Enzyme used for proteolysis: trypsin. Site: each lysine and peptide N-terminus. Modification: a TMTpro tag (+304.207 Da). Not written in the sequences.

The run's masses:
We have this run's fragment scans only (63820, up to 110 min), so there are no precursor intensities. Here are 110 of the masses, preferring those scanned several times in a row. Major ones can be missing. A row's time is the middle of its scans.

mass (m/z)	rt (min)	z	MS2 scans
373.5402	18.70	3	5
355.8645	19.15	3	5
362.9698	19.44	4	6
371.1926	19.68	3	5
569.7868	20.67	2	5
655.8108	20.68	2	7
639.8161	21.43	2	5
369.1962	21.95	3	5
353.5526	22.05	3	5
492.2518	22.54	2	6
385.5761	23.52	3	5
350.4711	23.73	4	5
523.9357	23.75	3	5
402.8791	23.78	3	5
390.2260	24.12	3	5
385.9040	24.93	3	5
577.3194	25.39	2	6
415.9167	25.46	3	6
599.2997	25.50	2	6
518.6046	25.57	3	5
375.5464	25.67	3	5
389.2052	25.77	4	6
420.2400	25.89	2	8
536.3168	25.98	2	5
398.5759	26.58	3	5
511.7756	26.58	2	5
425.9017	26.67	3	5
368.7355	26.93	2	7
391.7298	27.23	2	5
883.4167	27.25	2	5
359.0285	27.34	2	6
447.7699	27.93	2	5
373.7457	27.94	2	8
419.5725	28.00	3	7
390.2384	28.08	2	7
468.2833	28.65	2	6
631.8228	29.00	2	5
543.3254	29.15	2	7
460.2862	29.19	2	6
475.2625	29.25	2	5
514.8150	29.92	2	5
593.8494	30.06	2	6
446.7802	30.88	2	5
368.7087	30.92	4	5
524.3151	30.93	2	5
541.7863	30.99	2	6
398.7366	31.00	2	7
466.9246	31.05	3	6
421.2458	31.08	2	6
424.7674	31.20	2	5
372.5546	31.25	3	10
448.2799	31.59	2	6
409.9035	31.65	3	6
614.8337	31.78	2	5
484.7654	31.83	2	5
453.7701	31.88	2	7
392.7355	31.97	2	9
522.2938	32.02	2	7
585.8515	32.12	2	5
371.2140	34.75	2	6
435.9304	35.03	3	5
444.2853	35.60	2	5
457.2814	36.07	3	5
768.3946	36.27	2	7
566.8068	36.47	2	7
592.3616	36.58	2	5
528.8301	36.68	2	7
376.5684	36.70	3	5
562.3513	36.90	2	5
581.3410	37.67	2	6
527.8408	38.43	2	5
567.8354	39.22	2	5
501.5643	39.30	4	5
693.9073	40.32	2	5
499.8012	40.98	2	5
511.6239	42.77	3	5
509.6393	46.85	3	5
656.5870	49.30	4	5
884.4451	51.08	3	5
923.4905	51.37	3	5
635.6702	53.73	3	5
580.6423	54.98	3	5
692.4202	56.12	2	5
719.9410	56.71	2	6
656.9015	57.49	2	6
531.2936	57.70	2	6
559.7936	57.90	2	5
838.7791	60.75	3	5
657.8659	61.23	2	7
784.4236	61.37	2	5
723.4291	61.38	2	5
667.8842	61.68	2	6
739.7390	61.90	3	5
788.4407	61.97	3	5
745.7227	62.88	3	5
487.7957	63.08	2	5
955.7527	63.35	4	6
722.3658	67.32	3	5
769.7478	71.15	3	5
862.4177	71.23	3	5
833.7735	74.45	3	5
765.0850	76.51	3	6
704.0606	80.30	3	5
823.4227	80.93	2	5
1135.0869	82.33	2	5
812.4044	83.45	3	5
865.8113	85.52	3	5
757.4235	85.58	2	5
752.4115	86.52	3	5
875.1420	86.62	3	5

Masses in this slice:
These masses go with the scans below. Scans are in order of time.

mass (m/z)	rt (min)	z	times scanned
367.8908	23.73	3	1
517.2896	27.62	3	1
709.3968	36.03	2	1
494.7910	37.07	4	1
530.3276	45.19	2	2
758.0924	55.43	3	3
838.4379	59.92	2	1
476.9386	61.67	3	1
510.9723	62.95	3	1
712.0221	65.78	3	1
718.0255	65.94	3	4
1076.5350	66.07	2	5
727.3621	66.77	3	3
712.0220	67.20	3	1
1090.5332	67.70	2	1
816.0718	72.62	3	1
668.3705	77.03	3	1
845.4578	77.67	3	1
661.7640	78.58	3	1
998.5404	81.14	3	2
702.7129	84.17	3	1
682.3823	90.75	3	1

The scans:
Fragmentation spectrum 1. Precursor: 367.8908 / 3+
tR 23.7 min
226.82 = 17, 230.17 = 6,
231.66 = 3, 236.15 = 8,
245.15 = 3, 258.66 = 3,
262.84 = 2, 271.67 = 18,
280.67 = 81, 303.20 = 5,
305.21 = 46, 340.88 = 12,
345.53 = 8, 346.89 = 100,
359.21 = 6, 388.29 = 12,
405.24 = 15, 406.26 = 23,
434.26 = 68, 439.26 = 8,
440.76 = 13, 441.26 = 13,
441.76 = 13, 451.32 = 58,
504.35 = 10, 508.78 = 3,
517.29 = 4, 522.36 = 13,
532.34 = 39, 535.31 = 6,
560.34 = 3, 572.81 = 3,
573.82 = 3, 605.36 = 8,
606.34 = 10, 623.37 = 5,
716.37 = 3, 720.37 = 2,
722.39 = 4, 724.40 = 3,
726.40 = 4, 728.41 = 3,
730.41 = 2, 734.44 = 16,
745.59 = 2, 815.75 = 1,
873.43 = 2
Potential peptides: no reliable match

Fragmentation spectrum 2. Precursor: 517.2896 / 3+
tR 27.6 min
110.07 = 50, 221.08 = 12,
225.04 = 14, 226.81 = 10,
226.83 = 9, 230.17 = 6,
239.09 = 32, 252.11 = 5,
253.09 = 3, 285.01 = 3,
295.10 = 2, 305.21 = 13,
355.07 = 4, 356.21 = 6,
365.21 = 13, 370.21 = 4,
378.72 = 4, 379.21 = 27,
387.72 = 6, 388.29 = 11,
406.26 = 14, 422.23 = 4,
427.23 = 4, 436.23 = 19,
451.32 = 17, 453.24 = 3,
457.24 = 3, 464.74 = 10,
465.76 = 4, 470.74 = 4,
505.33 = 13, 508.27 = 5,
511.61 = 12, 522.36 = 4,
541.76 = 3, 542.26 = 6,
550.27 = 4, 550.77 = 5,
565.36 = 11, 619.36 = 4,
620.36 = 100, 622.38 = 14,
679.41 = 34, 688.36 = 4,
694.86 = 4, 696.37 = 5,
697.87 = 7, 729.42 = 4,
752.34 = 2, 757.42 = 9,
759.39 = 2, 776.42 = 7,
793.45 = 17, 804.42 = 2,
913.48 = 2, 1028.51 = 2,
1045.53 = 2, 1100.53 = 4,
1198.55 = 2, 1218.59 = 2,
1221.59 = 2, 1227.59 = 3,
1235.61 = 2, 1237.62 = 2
Potential peptides:
  TVDHNGGNK, 0.99
Fragment matches:
b3: 620.36
imm. H: 110.07
y4: 679.41
b4^2+: 379.21
b5^2+: 436.23
y5: 793.45
y1: 451.32
y3: 622.38
b1: 406.26
whole tag: 305.21
b2: 505.33
precursor-17^3+: 511.61
y2: 565.36
b6^2+: 464.74
b4: 757.42
y5-17: 776.42
HN internal: 252.11
a4: 729.42
y6^2+: 465.76
b5-18^2+: 427.23
b4-18^2+: 370.21
b8^2+: 550.27
y6-17^2+: 457.24
b8-17^2+: 541.76
DH internal: 253.09
y7: 1045.53
y6-17: 913.48
y7-17: 1028.51

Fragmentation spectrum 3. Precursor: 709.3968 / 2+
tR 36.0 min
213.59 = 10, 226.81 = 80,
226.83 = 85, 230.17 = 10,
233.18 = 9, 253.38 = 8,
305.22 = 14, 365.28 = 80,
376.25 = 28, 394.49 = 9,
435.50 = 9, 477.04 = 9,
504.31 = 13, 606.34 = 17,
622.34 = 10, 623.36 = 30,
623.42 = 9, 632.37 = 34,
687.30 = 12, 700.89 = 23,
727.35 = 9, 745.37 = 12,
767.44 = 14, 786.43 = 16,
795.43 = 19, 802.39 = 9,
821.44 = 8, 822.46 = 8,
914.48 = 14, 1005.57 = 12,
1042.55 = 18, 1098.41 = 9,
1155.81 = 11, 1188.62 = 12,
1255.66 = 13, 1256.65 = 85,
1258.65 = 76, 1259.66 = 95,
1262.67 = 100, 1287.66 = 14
Potential peptides:
  AQQYPLHTR, 0.99
Fragment matches:
b3: 632.37
y5: 623.36
b1: 376.25
precursor-17^2+: 700.89
b4: 795.43
y8: 1042.55
y5-17: 606.34
y6: 786.43
whole tag: 305.22
y7: 914.48
a4: 767.44
b2: 504.31
b6: 1005.57
b8^2+: 622.34

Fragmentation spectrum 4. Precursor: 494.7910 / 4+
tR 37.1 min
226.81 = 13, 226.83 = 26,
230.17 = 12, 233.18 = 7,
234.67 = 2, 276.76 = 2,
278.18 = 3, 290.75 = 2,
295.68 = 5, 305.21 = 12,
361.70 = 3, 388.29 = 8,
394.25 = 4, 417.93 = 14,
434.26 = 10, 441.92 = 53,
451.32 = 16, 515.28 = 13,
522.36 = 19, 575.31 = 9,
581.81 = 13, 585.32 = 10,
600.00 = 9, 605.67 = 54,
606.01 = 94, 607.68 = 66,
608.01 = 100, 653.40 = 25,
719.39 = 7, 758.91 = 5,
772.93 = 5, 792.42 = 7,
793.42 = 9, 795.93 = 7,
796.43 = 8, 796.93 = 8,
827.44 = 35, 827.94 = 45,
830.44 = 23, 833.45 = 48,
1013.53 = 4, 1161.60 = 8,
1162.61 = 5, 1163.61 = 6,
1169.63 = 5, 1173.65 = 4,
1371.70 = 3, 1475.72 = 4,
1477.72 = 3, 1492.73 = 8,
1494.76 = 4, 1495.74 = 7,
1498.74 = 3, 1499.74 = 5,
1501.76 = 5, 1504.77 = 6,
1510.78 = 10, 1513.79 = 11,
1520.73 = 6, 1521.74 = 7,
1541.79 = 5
Potential peptides:
  ERGEKDMAK, 0.90
Fragment matches:
b6^3+: 441.92
y3: 653.40
y2: 522.36
y1: 451.32
whole tag: 305.21
b1: 434.26
b7-17^2+: 719.39
b2^2+: 295.68

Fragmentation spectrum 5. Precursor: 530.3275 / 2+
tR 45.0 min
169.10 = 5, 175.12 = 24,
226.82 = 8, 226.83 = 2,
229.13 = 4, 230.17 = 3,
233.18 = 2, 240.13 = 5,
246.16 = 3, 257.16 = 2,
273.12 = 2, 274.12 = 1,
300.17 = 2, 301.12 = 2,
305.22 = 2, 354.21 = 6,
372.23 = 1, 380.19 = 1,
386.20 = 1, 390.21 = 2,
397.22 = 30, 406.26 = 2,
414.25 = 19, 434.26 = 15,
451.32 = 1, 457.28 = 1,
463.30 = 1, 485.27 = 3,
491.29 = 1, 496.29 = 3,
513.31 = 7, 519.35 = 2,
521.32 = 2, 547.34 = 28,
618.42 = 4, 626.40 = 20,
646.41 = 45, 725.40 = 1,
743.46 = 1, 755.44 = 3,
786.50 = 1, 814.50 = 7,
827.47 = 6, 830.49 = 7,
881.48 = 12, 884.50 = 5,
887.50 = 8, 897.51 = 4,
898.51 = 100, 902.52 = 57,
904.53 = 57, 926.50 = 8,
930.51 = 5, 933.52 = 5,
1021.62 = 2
Potential peptides:
  EIVPAAR, 0.98
Fragment matches:
b3: 646.41
y4-17: 397.22
b2: 547.34
y1: 175.12
y6: 626.40
y4: 414.25
b1: 434.26
b5: 814.50
y5: 513.31
PAA internal: 240.13
y2-17: 229.13
a3: 618.42
y5-17: 496.29
y2: 246.16
y5^2+: 257.16
a1: 406.26
a2: 519.35
y3-17: 300.17
precursor-18^2+: 521.32
whole tag: 305.22
a5: 786.50
b4: 743.46

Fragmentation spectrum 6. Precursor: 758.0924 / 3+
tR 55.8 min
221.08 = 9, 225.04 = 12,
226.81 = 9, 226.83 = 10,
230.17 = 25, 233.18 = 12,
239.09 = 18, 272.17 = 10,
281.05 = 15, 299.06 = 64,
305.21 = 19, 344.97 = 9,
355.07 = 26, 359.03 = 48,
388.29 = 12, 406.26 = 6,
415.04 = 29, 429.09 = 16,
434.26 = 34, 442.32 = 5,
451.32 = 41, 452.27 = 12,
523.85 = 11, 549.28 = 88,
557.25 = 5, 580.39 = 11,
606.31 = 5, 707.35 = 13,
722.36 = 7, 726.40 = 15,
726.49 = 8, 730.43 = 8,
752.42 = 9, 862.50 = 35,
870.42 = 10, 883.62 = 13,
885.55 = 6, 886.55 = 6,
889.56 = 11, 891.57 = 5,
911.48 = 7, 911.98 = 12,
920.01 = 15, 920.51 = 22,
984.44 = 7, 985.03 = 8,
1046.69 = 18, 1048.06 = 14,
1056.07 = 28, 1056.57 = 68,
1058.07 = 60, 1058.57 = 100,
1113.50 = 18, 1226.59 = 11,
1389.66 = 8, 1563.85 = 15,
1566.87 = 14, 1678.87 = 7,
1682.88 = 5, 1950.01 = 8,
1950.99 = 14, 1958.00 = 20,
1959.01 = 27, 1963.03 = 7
Potential peptides:
  EN[+0.9840]GTYNEIYKK, 0.99
Fragment matches:
b2: 549.28
y1: 451.32
y9^2+: 862.50
b1: 434.26
y10^2+ 13C: 920.51
whole tag: 305.21
y3: 1046.69
b7: 1113.50
y10^2+: 920.01
y2: 883.62
b4: 707.35
b10^2+ 13C: 911.98
b8: 1226.59
y4^2+: 580.39
y3^2+: 523.85
b5: 870.42
precursor-17^3+: 752.42
b9: 1389.66
b10^2+: 911.48
a1: 406.26
b3: 606.31
y2^2+: 442.32

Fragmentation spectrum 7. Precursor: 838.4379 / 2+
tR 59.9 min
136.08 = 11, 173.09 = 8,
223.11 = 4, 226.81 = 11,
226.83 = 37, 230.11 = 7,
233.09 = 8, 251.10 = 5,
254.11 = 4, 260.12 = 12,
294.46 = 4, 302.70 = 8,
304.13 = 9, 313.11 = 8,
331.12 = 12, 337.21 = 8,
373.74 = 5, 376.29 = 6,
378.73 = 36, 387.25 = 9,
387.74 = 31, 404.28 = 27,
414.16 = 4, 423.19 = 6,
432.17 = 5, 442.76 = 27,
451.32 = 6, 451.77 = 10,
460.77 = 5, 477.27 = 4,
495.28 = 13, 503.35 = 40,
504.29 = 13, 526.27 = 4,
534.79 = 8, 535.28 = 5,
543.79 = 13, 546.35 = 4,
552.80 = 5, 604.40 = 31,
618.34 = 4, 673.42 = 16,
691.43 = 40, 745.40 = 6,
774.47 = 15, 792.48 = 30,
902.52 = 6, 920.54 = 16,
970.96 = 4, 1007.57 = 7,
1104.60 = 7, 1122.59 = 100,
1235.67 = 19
Potential peptides:
  VVTSTQSDIYSAT, 0.70
  VVTSTQSDLYSAT, 0.25
These differ only by I and L, which have the same mass.
Fragment matches (first sequence):
b8: 1122.59
b4: 691.43
b2: 503.35
b3: 604.40
b5: 792.48
b1: 404.28
b9: 1235.67
b4-18: 673.42
b6: 920.54
b5-18: 774.47
QSD internal: 331.12
y3-18: 260.12
imm. Y: 136.08
YS-18 internal: 233.09
QSD-18 internal: 313.11
y2-18: 173.09
b8-18: 1104.60
TQ internal: 230.11
b7: 1007.57
a1: 376.29
y4-18: 423.19
b6-18: 902.52
YS internal: 251.10
TQSD internal: 432.17
YS-28 internal: 223.11

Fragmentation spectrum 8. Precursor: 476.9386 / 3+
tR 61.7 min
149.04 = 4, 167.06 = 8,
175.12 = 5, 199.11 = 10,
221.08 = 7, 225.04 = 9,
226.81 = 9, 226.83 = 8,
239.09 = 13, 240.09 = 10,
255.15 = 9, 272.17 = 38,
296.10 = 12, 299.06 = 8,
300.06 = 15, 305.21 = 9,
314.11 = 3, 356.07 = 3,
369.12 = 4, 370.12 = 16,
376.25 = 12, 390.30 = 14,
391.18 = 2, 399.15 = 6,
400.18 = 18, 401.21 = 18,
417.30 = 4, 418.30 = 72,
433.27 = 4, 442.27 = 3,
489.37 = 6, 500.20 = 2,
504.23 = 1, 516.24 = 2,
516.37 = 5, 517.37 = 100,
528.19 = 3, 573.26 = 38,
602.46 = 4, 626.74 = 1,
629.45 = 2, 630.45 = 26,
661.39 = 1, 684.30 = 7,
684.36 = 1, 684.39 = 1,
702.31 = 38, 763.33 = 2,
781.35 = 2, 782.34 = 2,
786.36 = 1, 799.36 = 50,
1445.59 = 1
Potential peptides:
  IVLPEGDEPR, 0.99
Fragment matches:
b2: 517.37
b1: 418.30
y7: 799.36
y2: 272.17
y6: 702.31
y5: 573.26
b3: 630.45
y3: 401.21
y7^2+: 400.18
a1: 390.30
y2-17: 255.15
whole tag: 305.21
y6-18: 684.30
a2: 489.37
PEGD internal: 399.15
y1: 175.12
a3: 602.46
PEGDE internal: 528.19
y7-18^2+: 391.18
y4: 516.24
y7-17: 782.34
y7-18: 781.35

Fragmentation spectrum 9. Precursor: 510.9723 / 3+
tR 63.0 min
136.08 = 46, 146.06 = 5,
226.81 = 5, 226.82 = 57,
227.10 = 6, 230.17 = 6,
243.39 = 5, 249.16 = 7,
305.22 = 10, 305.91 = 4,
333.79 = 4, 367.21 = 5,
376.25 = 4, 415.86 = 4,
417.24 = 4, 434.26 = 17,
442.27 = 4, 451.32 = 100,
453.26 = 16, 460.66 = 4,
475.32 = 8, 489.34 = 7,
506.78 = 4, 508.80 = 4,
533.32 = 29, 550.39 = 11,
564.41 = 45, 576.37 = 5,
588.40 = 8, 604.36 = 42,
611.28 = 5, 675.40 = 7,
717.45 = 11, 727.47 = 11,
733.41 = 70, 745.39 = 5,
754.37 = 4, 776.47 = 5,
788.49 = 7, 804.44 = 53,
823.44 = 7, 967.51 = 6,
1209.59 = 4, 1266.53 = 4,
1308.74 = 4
Potential peptides:
  EVAEAYLK, 0.99
Fragment matches:
y1: 451.32
b4: 733.41
b5: 804.44
imm. Y: 136.08
y2: 564.41
b3: 604.36
b2: 533.32
b1: 434.26
y3: 727.47
whole tag: 305.22
b6: 967.51
a3: 576.37

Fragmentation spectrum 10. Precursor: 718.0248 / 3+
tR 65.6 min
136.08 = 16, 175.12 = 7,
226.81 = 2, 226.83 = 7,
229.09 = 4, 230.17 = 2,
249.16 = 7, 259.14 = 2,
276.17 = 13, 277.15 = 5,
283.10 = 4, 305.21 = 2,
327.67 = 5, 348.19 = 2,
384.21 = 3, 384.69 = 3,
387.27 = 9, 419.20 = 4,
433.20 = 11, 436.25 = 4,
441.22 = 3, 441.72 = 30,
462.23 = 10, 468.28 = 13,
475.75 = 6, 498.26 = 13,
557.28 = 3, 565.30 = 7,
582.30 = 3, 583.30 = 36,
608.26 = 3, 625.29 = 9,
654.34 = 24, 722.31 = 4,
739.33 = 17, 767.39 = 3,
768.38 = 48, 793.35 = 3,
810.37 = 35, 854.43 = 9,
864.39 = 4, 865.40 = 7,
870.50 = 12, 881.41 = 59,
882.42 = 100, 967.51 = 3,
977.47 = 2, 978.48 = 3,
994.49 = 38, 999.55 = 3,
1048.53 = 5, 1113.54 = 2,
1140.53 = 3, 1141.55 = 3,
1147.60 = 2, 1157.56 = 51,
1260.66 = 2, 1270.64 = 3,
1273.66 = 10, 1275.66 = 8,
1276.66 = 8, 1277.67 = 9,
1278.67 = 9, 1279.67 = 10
Potential peptides:
  YDANNIYLAANYGETR, 0.99
Fragment matches:
b5: 882.42
y8: 881.41
y10: 1157.56
b4: 768.38
y9: 994.49
b2: 583.30
y7: 810.37
b3: 654.34
y6: 739.33
imm. Y: 136.08
b1: 468.28
y2: 276.17
y4: 462.23
a5: 854.43
y5: 625.29
y1: 175.12
b2-18: 565.30
IY-28 internal: 249.16
b5-17: 865.40
IY internal: 277.15
y8-17: 864.39
y6-17: 722.31
NN internal: 229.09
b6-17: 978.48
y10-17: 1140.53
b7-17: 1141.55
y7-17: 793.35
y5-17: 608.26
y11: 1270.64
y2-17: 259.14
YLA internal: 348.19
whole tag: 305.21
y9-17: 977.47
Further peaks fit a co-eluting peptide: MEPGTIDVIR [z=2] - y3 387.27, y8 870.50, y9 999.55, b7 1048.53, b8 1147.60

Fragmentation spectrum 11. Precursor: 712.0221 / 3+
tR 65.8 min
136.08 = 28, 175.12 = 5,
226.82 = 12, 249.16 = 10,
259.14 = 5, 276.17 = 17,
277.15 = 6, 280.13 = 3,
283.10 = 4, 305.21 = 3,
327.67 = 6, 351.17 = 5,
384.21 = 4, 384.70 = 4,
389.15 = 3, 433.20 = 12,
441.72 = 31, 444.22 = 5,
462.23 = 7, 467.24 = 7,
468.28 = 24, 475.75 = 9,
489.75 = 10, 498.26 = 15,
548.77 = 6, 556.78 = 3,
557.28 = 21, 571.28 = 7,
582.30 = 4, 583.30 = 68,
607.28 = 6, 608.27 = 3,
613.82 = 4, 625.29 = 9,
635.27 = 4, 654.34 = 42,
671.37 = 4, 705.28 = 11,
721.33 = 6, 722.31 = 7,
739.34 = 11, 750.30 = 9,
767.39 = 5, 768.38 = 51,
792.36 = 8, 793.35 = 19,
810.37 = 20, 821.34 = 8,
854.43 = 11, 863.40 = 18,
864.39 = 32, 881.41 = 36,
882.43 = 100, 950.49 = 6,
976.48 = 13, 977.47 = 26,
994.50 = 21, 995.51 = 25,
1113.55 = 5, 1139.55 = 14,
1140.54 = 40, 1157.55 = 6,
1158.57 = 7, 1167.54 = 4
Potential peptides: unassigned

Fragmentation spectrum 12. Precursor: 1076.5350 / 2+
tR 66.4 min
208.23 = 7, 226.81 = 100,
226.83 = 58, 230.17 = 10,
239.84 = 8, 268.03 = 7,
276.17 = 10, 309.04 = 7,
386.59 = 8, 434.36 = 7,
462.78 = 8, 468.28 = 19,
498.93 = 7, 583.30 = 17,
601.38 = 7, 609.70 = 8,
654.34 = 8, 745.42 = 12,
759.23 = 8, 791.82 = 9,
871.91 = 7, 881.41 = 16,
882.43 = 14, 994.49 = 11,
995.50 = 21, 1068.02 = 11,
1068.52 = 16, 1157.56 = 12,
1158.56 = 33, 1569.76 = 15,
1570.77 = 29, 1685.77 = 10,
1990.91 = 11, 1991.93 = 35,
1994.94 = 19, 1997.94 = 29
Same neutral mass as scan 10, at another charge. The peaks in common include scan 10's b1, b2, b3, b5, y2, y8, y9 and y10.
Potential peptides:
  YDANNIYLAANYGETR, 0.99
Fragment matches:
b7: 1158.56
y14 13C: 1570.77
b6: 995.50
b1: 468.28
b2: 583.30
y8: 881.41
precursor-17^2+ 13C: 1068.52
y14: 1569.76
b5: 882.43
y10: 1157.56
precursor-17^2+: 1068.02
y9: 994.49
y2: 276.17
b3: 654.34

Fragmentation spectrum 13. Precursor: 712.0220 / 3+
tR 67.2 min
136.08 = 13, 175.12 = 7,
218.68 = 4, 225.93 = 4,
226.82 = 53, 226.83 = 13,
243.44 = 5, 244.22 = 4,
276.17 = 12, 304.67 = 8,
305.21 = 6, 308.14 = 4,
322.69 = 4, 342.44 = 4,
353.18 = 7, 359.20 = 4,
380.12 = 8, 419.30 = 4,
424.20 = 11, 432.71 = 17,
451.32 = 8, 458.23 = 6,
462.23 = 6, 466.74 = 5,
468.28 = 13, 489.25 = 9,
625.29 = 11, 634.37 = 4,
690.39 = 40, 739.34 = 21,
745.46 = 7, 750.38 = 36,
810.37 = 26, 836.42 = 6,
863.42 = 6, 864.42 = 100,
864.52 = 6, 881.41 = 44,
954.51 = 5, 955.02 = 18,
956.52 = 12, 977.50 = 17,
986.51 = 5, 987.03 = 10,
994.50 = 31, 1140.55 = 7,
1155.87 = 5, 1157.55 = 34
Against scan 10, the neutral mass is about 18.01 Da lighter. The peaks in common include that scan's y2, y4, y5, y6, y7, y8, y9 and y10. Moved by the same mass: scan 10's b4 to 750.38, b5 to 864.42.
Potential peptides:
  YD[-18.0106]ANNIYLAANYGETR, 0.85
Fragment matches:
b5: 864.42
y8: 881.41
b4: 750.38
y10: 1157.55
y9: 994.50
y7: 810.37
y6: 739.34
b6: 977.50
b1: 468.28
imm. Y: 136.08
y2: 276.17
y5: 625.29
y1: 175.12
b7: 1140.55
whole tag: 305.21
a5: 836.42
y4: 462.23

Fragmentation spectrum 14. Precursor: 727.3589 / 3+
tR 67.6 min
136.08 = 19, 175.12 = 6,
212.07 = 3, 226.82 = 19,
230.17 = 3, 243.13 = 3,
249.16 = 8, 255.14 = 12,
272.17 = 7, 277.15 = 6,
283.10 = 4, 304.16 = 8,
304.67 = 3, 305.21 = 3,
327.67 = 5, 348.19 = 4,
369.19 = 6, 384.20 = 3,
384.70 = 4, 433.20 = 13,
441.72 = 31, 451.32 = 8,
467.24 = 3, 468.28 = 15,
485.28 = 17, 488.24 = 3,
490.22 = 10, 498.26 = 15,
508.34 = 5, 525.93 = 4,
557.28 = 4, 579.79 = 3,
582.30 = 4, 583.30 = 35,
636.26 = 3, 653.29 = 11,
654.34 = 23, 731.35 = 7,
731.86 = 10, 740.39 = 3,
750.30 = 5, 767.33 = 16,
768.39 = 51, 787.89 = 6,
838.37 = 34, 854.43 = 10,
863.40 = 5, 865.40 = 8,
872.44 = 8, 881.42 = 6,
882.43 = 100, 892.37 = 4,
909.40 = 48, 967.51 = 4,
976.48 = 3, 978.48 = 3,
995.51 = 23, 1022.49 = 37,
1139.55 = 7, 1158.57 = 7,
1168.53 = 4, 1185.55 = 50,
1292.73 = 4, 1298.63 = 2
Relative to scan 12, this peptide measures about 28.00 Da heavier. Shared peaks include that scan's b1, b2, b3, b5, b6 and b7. Shifted by that mass: scan 12's y2 to 304.16, y8 to 909.40, y9 to 1022.49, y10 to 1185.55.
Potential peptides:
  YDANNIYLAANYGET[+27.9949]R, 0.90
Fragment matches:
b5: 882.43
b4: 768.39
y10: 1185.55
y8: 909.40
y9: 1022.49
b2: 583.30
y7: 838.37
b6: 995.51
b3: 654.34
imm. Y: 136.08
y6: 767.33
b1: 468.28
y3: 433.20
y5: 653.29
a5: 854.43
y4: 490.22
b5-17: 865.40
IY-28 internal: 249.16
y2: 304.16
b7: 1158.57
IY internal: 277.15
y1: 175.12
y6-17: 750.30
a6: 967.51
YLA internal: 348.19
y8-17: 892.37
y10-17: 1168.53
y5-17: 636.26
a4: 740.39
b6-17: 978.48
whole tag: 305.21
y11: 1298.63

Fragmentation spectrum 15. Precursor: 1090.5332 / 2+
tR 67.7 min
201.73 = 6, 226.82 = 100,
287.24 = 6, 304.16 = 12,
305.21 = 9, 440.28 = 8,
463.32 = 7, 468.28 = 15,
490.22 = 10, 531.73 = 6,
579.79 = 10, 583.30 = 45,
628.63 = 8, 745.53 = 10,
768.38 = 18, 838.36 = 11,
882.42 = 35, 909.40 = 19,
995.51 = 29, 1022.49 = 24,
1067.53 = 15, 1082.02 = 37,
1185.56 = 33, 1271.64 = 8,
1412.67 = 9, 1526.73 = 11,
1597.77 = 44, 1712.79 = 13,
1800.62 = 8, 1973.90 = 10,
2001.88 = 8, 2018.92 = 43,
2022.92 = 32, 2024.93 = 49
Same neutral mass as scan 14, at another charge and at about the same time. Recurring here: scan 14's b5, b6, y2, y4, y7, y8, y9 and y10.
Potential peptides:
  YDANNIYLAANYGET[+27.9949]R, 0.85
Fragment matches:
b2: 583.30
y14: 1597.77
precursor-17^2+: 1082.02
b5: 882.42
y10: 1185.56
b6: 995.51
y9: 1022.49
y8: 909.40
b4: 768.38
b1: 468.28
y15: 1712.79
y2: 304.16
y13: 1526.73
y7: 838.36
y4: 490.22
whole tag: 305.21
y12: 1412.67
a1: 440.28
b8: 1271.64

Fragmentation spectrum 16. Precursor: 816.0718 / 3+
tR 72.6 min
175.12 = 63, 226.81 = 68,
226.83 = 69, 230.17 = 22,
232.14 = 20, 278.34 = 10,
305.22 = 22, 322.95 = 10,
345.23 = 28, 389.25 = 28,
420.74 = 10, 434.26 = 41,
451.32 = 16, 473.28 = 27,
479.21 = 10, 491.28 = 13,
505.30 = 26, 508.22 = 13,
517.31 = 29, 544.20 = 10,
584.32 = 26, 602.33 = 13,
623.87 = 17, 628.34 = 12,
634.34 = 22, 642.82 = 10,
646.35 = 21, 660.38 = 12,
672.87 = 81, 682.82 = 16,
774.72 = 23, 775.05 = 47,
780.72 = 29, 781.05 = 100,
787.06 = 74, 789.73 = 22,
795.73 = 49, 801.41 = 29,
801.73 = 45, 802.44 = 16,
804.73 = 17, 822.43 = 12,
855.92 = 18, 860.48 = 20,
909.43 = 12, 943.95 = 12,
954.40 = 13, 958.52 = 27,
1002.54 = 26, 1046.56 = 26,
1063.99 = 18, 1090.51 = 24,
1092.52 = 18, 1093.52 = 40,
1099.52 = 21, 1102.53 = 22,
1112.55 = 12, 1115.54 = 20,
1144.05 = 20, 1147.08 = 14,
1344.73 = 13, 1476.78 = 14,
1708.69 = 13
Potential peptides: unidentified

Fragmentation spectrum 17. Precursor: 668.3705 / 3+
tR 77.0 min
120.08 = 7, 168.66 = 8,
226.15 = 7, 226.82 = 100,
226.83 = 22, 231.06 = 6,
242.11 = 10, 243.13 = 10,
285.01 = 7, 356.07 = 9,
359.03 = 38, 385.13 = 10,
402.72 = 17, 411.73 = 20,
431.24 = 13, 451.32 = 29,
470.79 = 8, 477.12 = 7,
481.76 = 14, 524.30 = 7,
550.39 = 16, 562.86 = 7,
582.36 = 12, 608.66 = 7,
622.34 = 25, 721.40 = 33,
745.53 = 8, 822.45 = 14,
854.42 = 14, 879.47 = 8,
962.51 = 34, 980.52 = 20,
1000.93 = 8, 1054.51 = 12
Potential peptides: no reliable match

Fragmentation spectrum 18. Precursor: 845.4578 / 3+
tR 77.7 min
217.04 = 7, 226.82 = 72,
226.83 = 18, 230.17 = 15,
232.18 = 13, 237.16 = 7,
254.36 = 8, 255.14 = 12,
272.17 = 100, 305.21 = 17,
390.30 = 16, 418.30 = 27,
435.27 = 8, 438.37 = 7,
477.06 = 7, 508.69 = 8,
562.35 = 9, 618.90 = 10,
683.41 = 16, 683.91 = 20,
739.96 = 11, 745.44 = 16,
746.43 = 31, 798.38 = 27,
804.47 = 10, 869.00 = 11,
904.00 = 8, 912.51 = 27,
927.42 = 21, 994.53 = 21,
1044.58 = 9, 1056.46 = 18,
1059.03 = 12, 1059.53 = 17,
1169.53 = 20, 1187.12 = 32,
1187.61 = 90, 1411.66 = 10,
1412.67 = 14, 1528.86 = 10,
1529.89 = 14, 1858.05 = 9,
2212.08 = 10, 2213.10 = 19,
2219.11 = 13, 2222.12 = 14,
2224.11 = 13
Potential peptides:
  IESGKLELEESYFEPR, 0.99
Fragment matches:
y2: 272.17
b1: 418.30
y6: 798.38
b11^2+: 912.51
y14^2+: 994.53
y7: 927.42
b7^2+ 13C: 683.91
y9: 1169.53
y8: 1056.46
whole tag: 305.21
y15^2+ 13C: 1059.53
b7^2+: 683.41
a1: 390.30
y11 13C: 1412.67
y2-17: 255.14
y15^2+: 1059.03
b8^2+: 739.96
b10^2+: 869.00
y11: 1411.66
b6^2+: 618.90
b9^2+: 804.47
b5^2+: 562.35
b11-17^2+: 904.00

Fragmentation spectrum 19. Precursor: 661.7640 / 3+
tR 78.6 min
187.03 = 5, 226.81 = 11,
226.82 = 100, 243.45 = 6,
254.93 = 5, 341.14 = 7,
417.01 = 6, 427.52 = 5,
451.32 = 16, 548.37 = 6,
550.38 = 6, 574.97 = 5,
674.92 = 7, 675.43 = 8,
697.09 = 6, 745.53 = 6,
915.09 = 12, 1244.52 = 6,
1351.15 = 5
Potential peptides: no peptide assigned

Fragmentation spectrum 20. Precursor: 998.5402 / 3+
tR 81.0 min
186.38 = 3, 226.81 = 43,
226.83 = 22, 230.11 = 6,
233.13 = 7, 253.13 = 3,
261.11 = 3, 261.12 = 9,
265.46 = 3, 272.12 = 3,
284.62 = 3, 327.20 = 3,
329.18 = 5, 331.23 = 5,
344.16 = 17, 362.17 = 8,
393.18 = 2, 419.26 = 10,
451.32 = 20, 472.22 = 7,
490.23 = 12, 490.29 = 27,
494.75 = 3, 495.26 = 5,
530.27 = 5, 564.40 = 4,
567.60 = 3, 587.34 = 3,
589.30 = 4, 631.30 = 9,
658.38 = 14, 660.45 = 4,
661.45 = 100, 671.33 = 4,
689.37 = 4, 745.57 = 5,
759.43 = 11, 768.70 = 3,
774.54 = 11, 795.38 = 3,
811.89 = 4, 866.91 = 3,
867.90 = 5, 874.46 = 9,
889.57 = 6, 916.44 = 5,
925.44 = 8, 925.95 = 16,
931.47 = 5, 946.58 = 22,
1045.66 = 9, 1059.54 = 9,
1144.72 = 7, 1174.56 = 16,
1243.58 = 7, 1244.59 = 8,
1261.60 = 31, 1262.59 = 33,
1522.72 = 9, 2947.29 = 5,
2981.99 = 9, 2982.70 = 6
Potential peptides:
  NAPATN[+0.9840]GGADSPYTQVVVGDIPLK, 0.99
Fragment matches:
y3: 661.45
b11 13C: 1262.59
b11: 1261.60
b2: 490.29
y6: 946.58
y1: 451.32
PYT-18 internal: 344.16
b10: 1174.56
b4: 658.38
PYTQ internal: 490.23
y4: 774.54
b5: 759.43
b1: 419.26
b6: 874.46
b9: 1059.54
y7: 1045.66
PY internal: 261.12
b11-18 13C: 1244.59
PYT internal: 362.17
b11-18: 1243.58
y8: 1144.72
PY-28 internal: 233.13
TQ internal: 230.11
y5: 889.57
b7: 931.47
TQV internal: 329.18
y3^2+: 331.23
PYTQV internal: 589.30
y2: 564.40
VGD internal: 272.12
b3: 587.34
QVV internal: 327.20

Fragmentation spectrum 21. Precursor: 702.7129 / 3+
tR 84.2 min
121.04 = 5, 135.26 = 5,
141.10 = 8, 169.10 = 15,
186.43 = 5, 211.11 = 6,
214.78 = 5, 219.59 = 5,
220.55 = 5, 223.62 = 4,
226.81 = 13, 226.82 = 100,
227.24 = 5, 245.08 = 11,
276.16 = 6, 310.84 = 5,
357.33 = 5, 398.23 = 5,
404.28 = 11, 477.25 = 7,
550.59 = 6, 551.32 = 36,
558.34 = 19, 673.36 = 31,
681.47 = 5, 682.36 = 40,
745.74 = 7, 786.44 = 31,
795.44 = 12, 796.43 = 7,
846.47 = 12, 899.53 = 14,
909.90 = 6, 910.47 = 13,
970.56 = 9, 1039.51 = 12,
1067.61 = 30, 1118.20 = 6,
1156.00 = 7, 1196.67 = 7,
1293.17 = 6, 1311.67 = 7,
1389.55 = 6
Potential peptides:
  VM[+15.9949]MIDEPAILDQAIAR, 0.98
Fragment matches:
b3: 682.36
b2: 551.32
y7: 786.44
y6: 673.36
y10: 1067.61
y5: 558.34
PA internal: 169.10
y8: 899.53
b5: 910.47
b4: 795.44
b5-64: 846.47
b6: 1039.51
b1: 404.28
DE internal: 245.08
y9: 970.56
PA-28 internal: 141.10
y12: 1311.67
y11: 1196.67

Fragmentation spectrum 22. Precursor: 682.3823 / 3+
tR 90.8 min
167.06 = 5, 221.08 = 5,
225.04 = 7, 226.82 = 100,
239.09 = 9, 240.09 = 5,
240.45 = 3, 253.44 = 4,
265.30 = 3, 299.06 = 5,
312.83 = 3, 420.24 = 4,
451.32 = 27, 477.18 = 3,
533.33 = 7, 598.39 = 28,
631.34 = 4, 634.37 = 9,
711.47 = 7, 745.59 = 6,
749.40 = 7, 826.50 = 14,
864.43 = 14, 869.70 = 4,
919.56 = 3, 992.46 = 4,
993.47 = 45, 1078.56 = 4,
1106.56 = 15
Potential peptides:
  DLTDDELIDLFK, 0.99
Fragment matches:
b6: 993.47
y2: 598.39
y1: 451.32
b7: 1106.56
b5: 864.43
y4: 826.50
b3: 634.37
y3: 711.47
b2: 533.33
b4: 749.40
a7: 1078.56
b1: 420.24

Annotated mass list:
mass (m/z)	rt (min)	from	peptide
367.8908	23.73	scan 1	not assigned
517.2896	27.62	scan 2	TVDHNGGNK
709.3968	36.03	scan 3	AQQYPLHTR
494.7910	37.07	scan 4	ERGEKDMAK
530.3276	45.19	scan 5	EIVPAAR
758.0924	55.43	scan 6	EN[+0.9840]GTYNEIYKK
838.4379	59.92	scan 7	VVTSTQSDIYSAT (I or L uncertain)
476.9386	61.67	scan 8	IVLPEGDEPR
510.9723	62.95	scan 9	EVAEAYLK
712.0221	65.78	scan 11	not assigned
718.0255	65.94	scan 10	YDANNIYLAANYGETR
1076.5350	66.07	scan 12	YDANNIYLAANYGETR
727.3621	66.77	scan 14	YDANNIYLAANYGET[+27.9949]R
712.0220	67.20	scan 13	YD[-18.0106]ANNIYLAANYGETR
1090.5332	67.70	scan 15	YDANNIYLAANYGET[+27.9949]R
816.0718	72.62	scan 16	not assigned
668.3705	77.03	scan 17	not assigned
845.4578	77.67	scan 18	IESGKLELEESYFEPR
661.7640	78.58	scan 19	not assigned
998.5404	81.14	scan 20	NAPATN[+0.9840]GGADSPYTQVVVGDIPLK
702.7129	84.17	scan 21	VM[+15.9949]MIDEPAILDQAIAR
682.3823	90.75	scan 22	DLTDDELIDLFK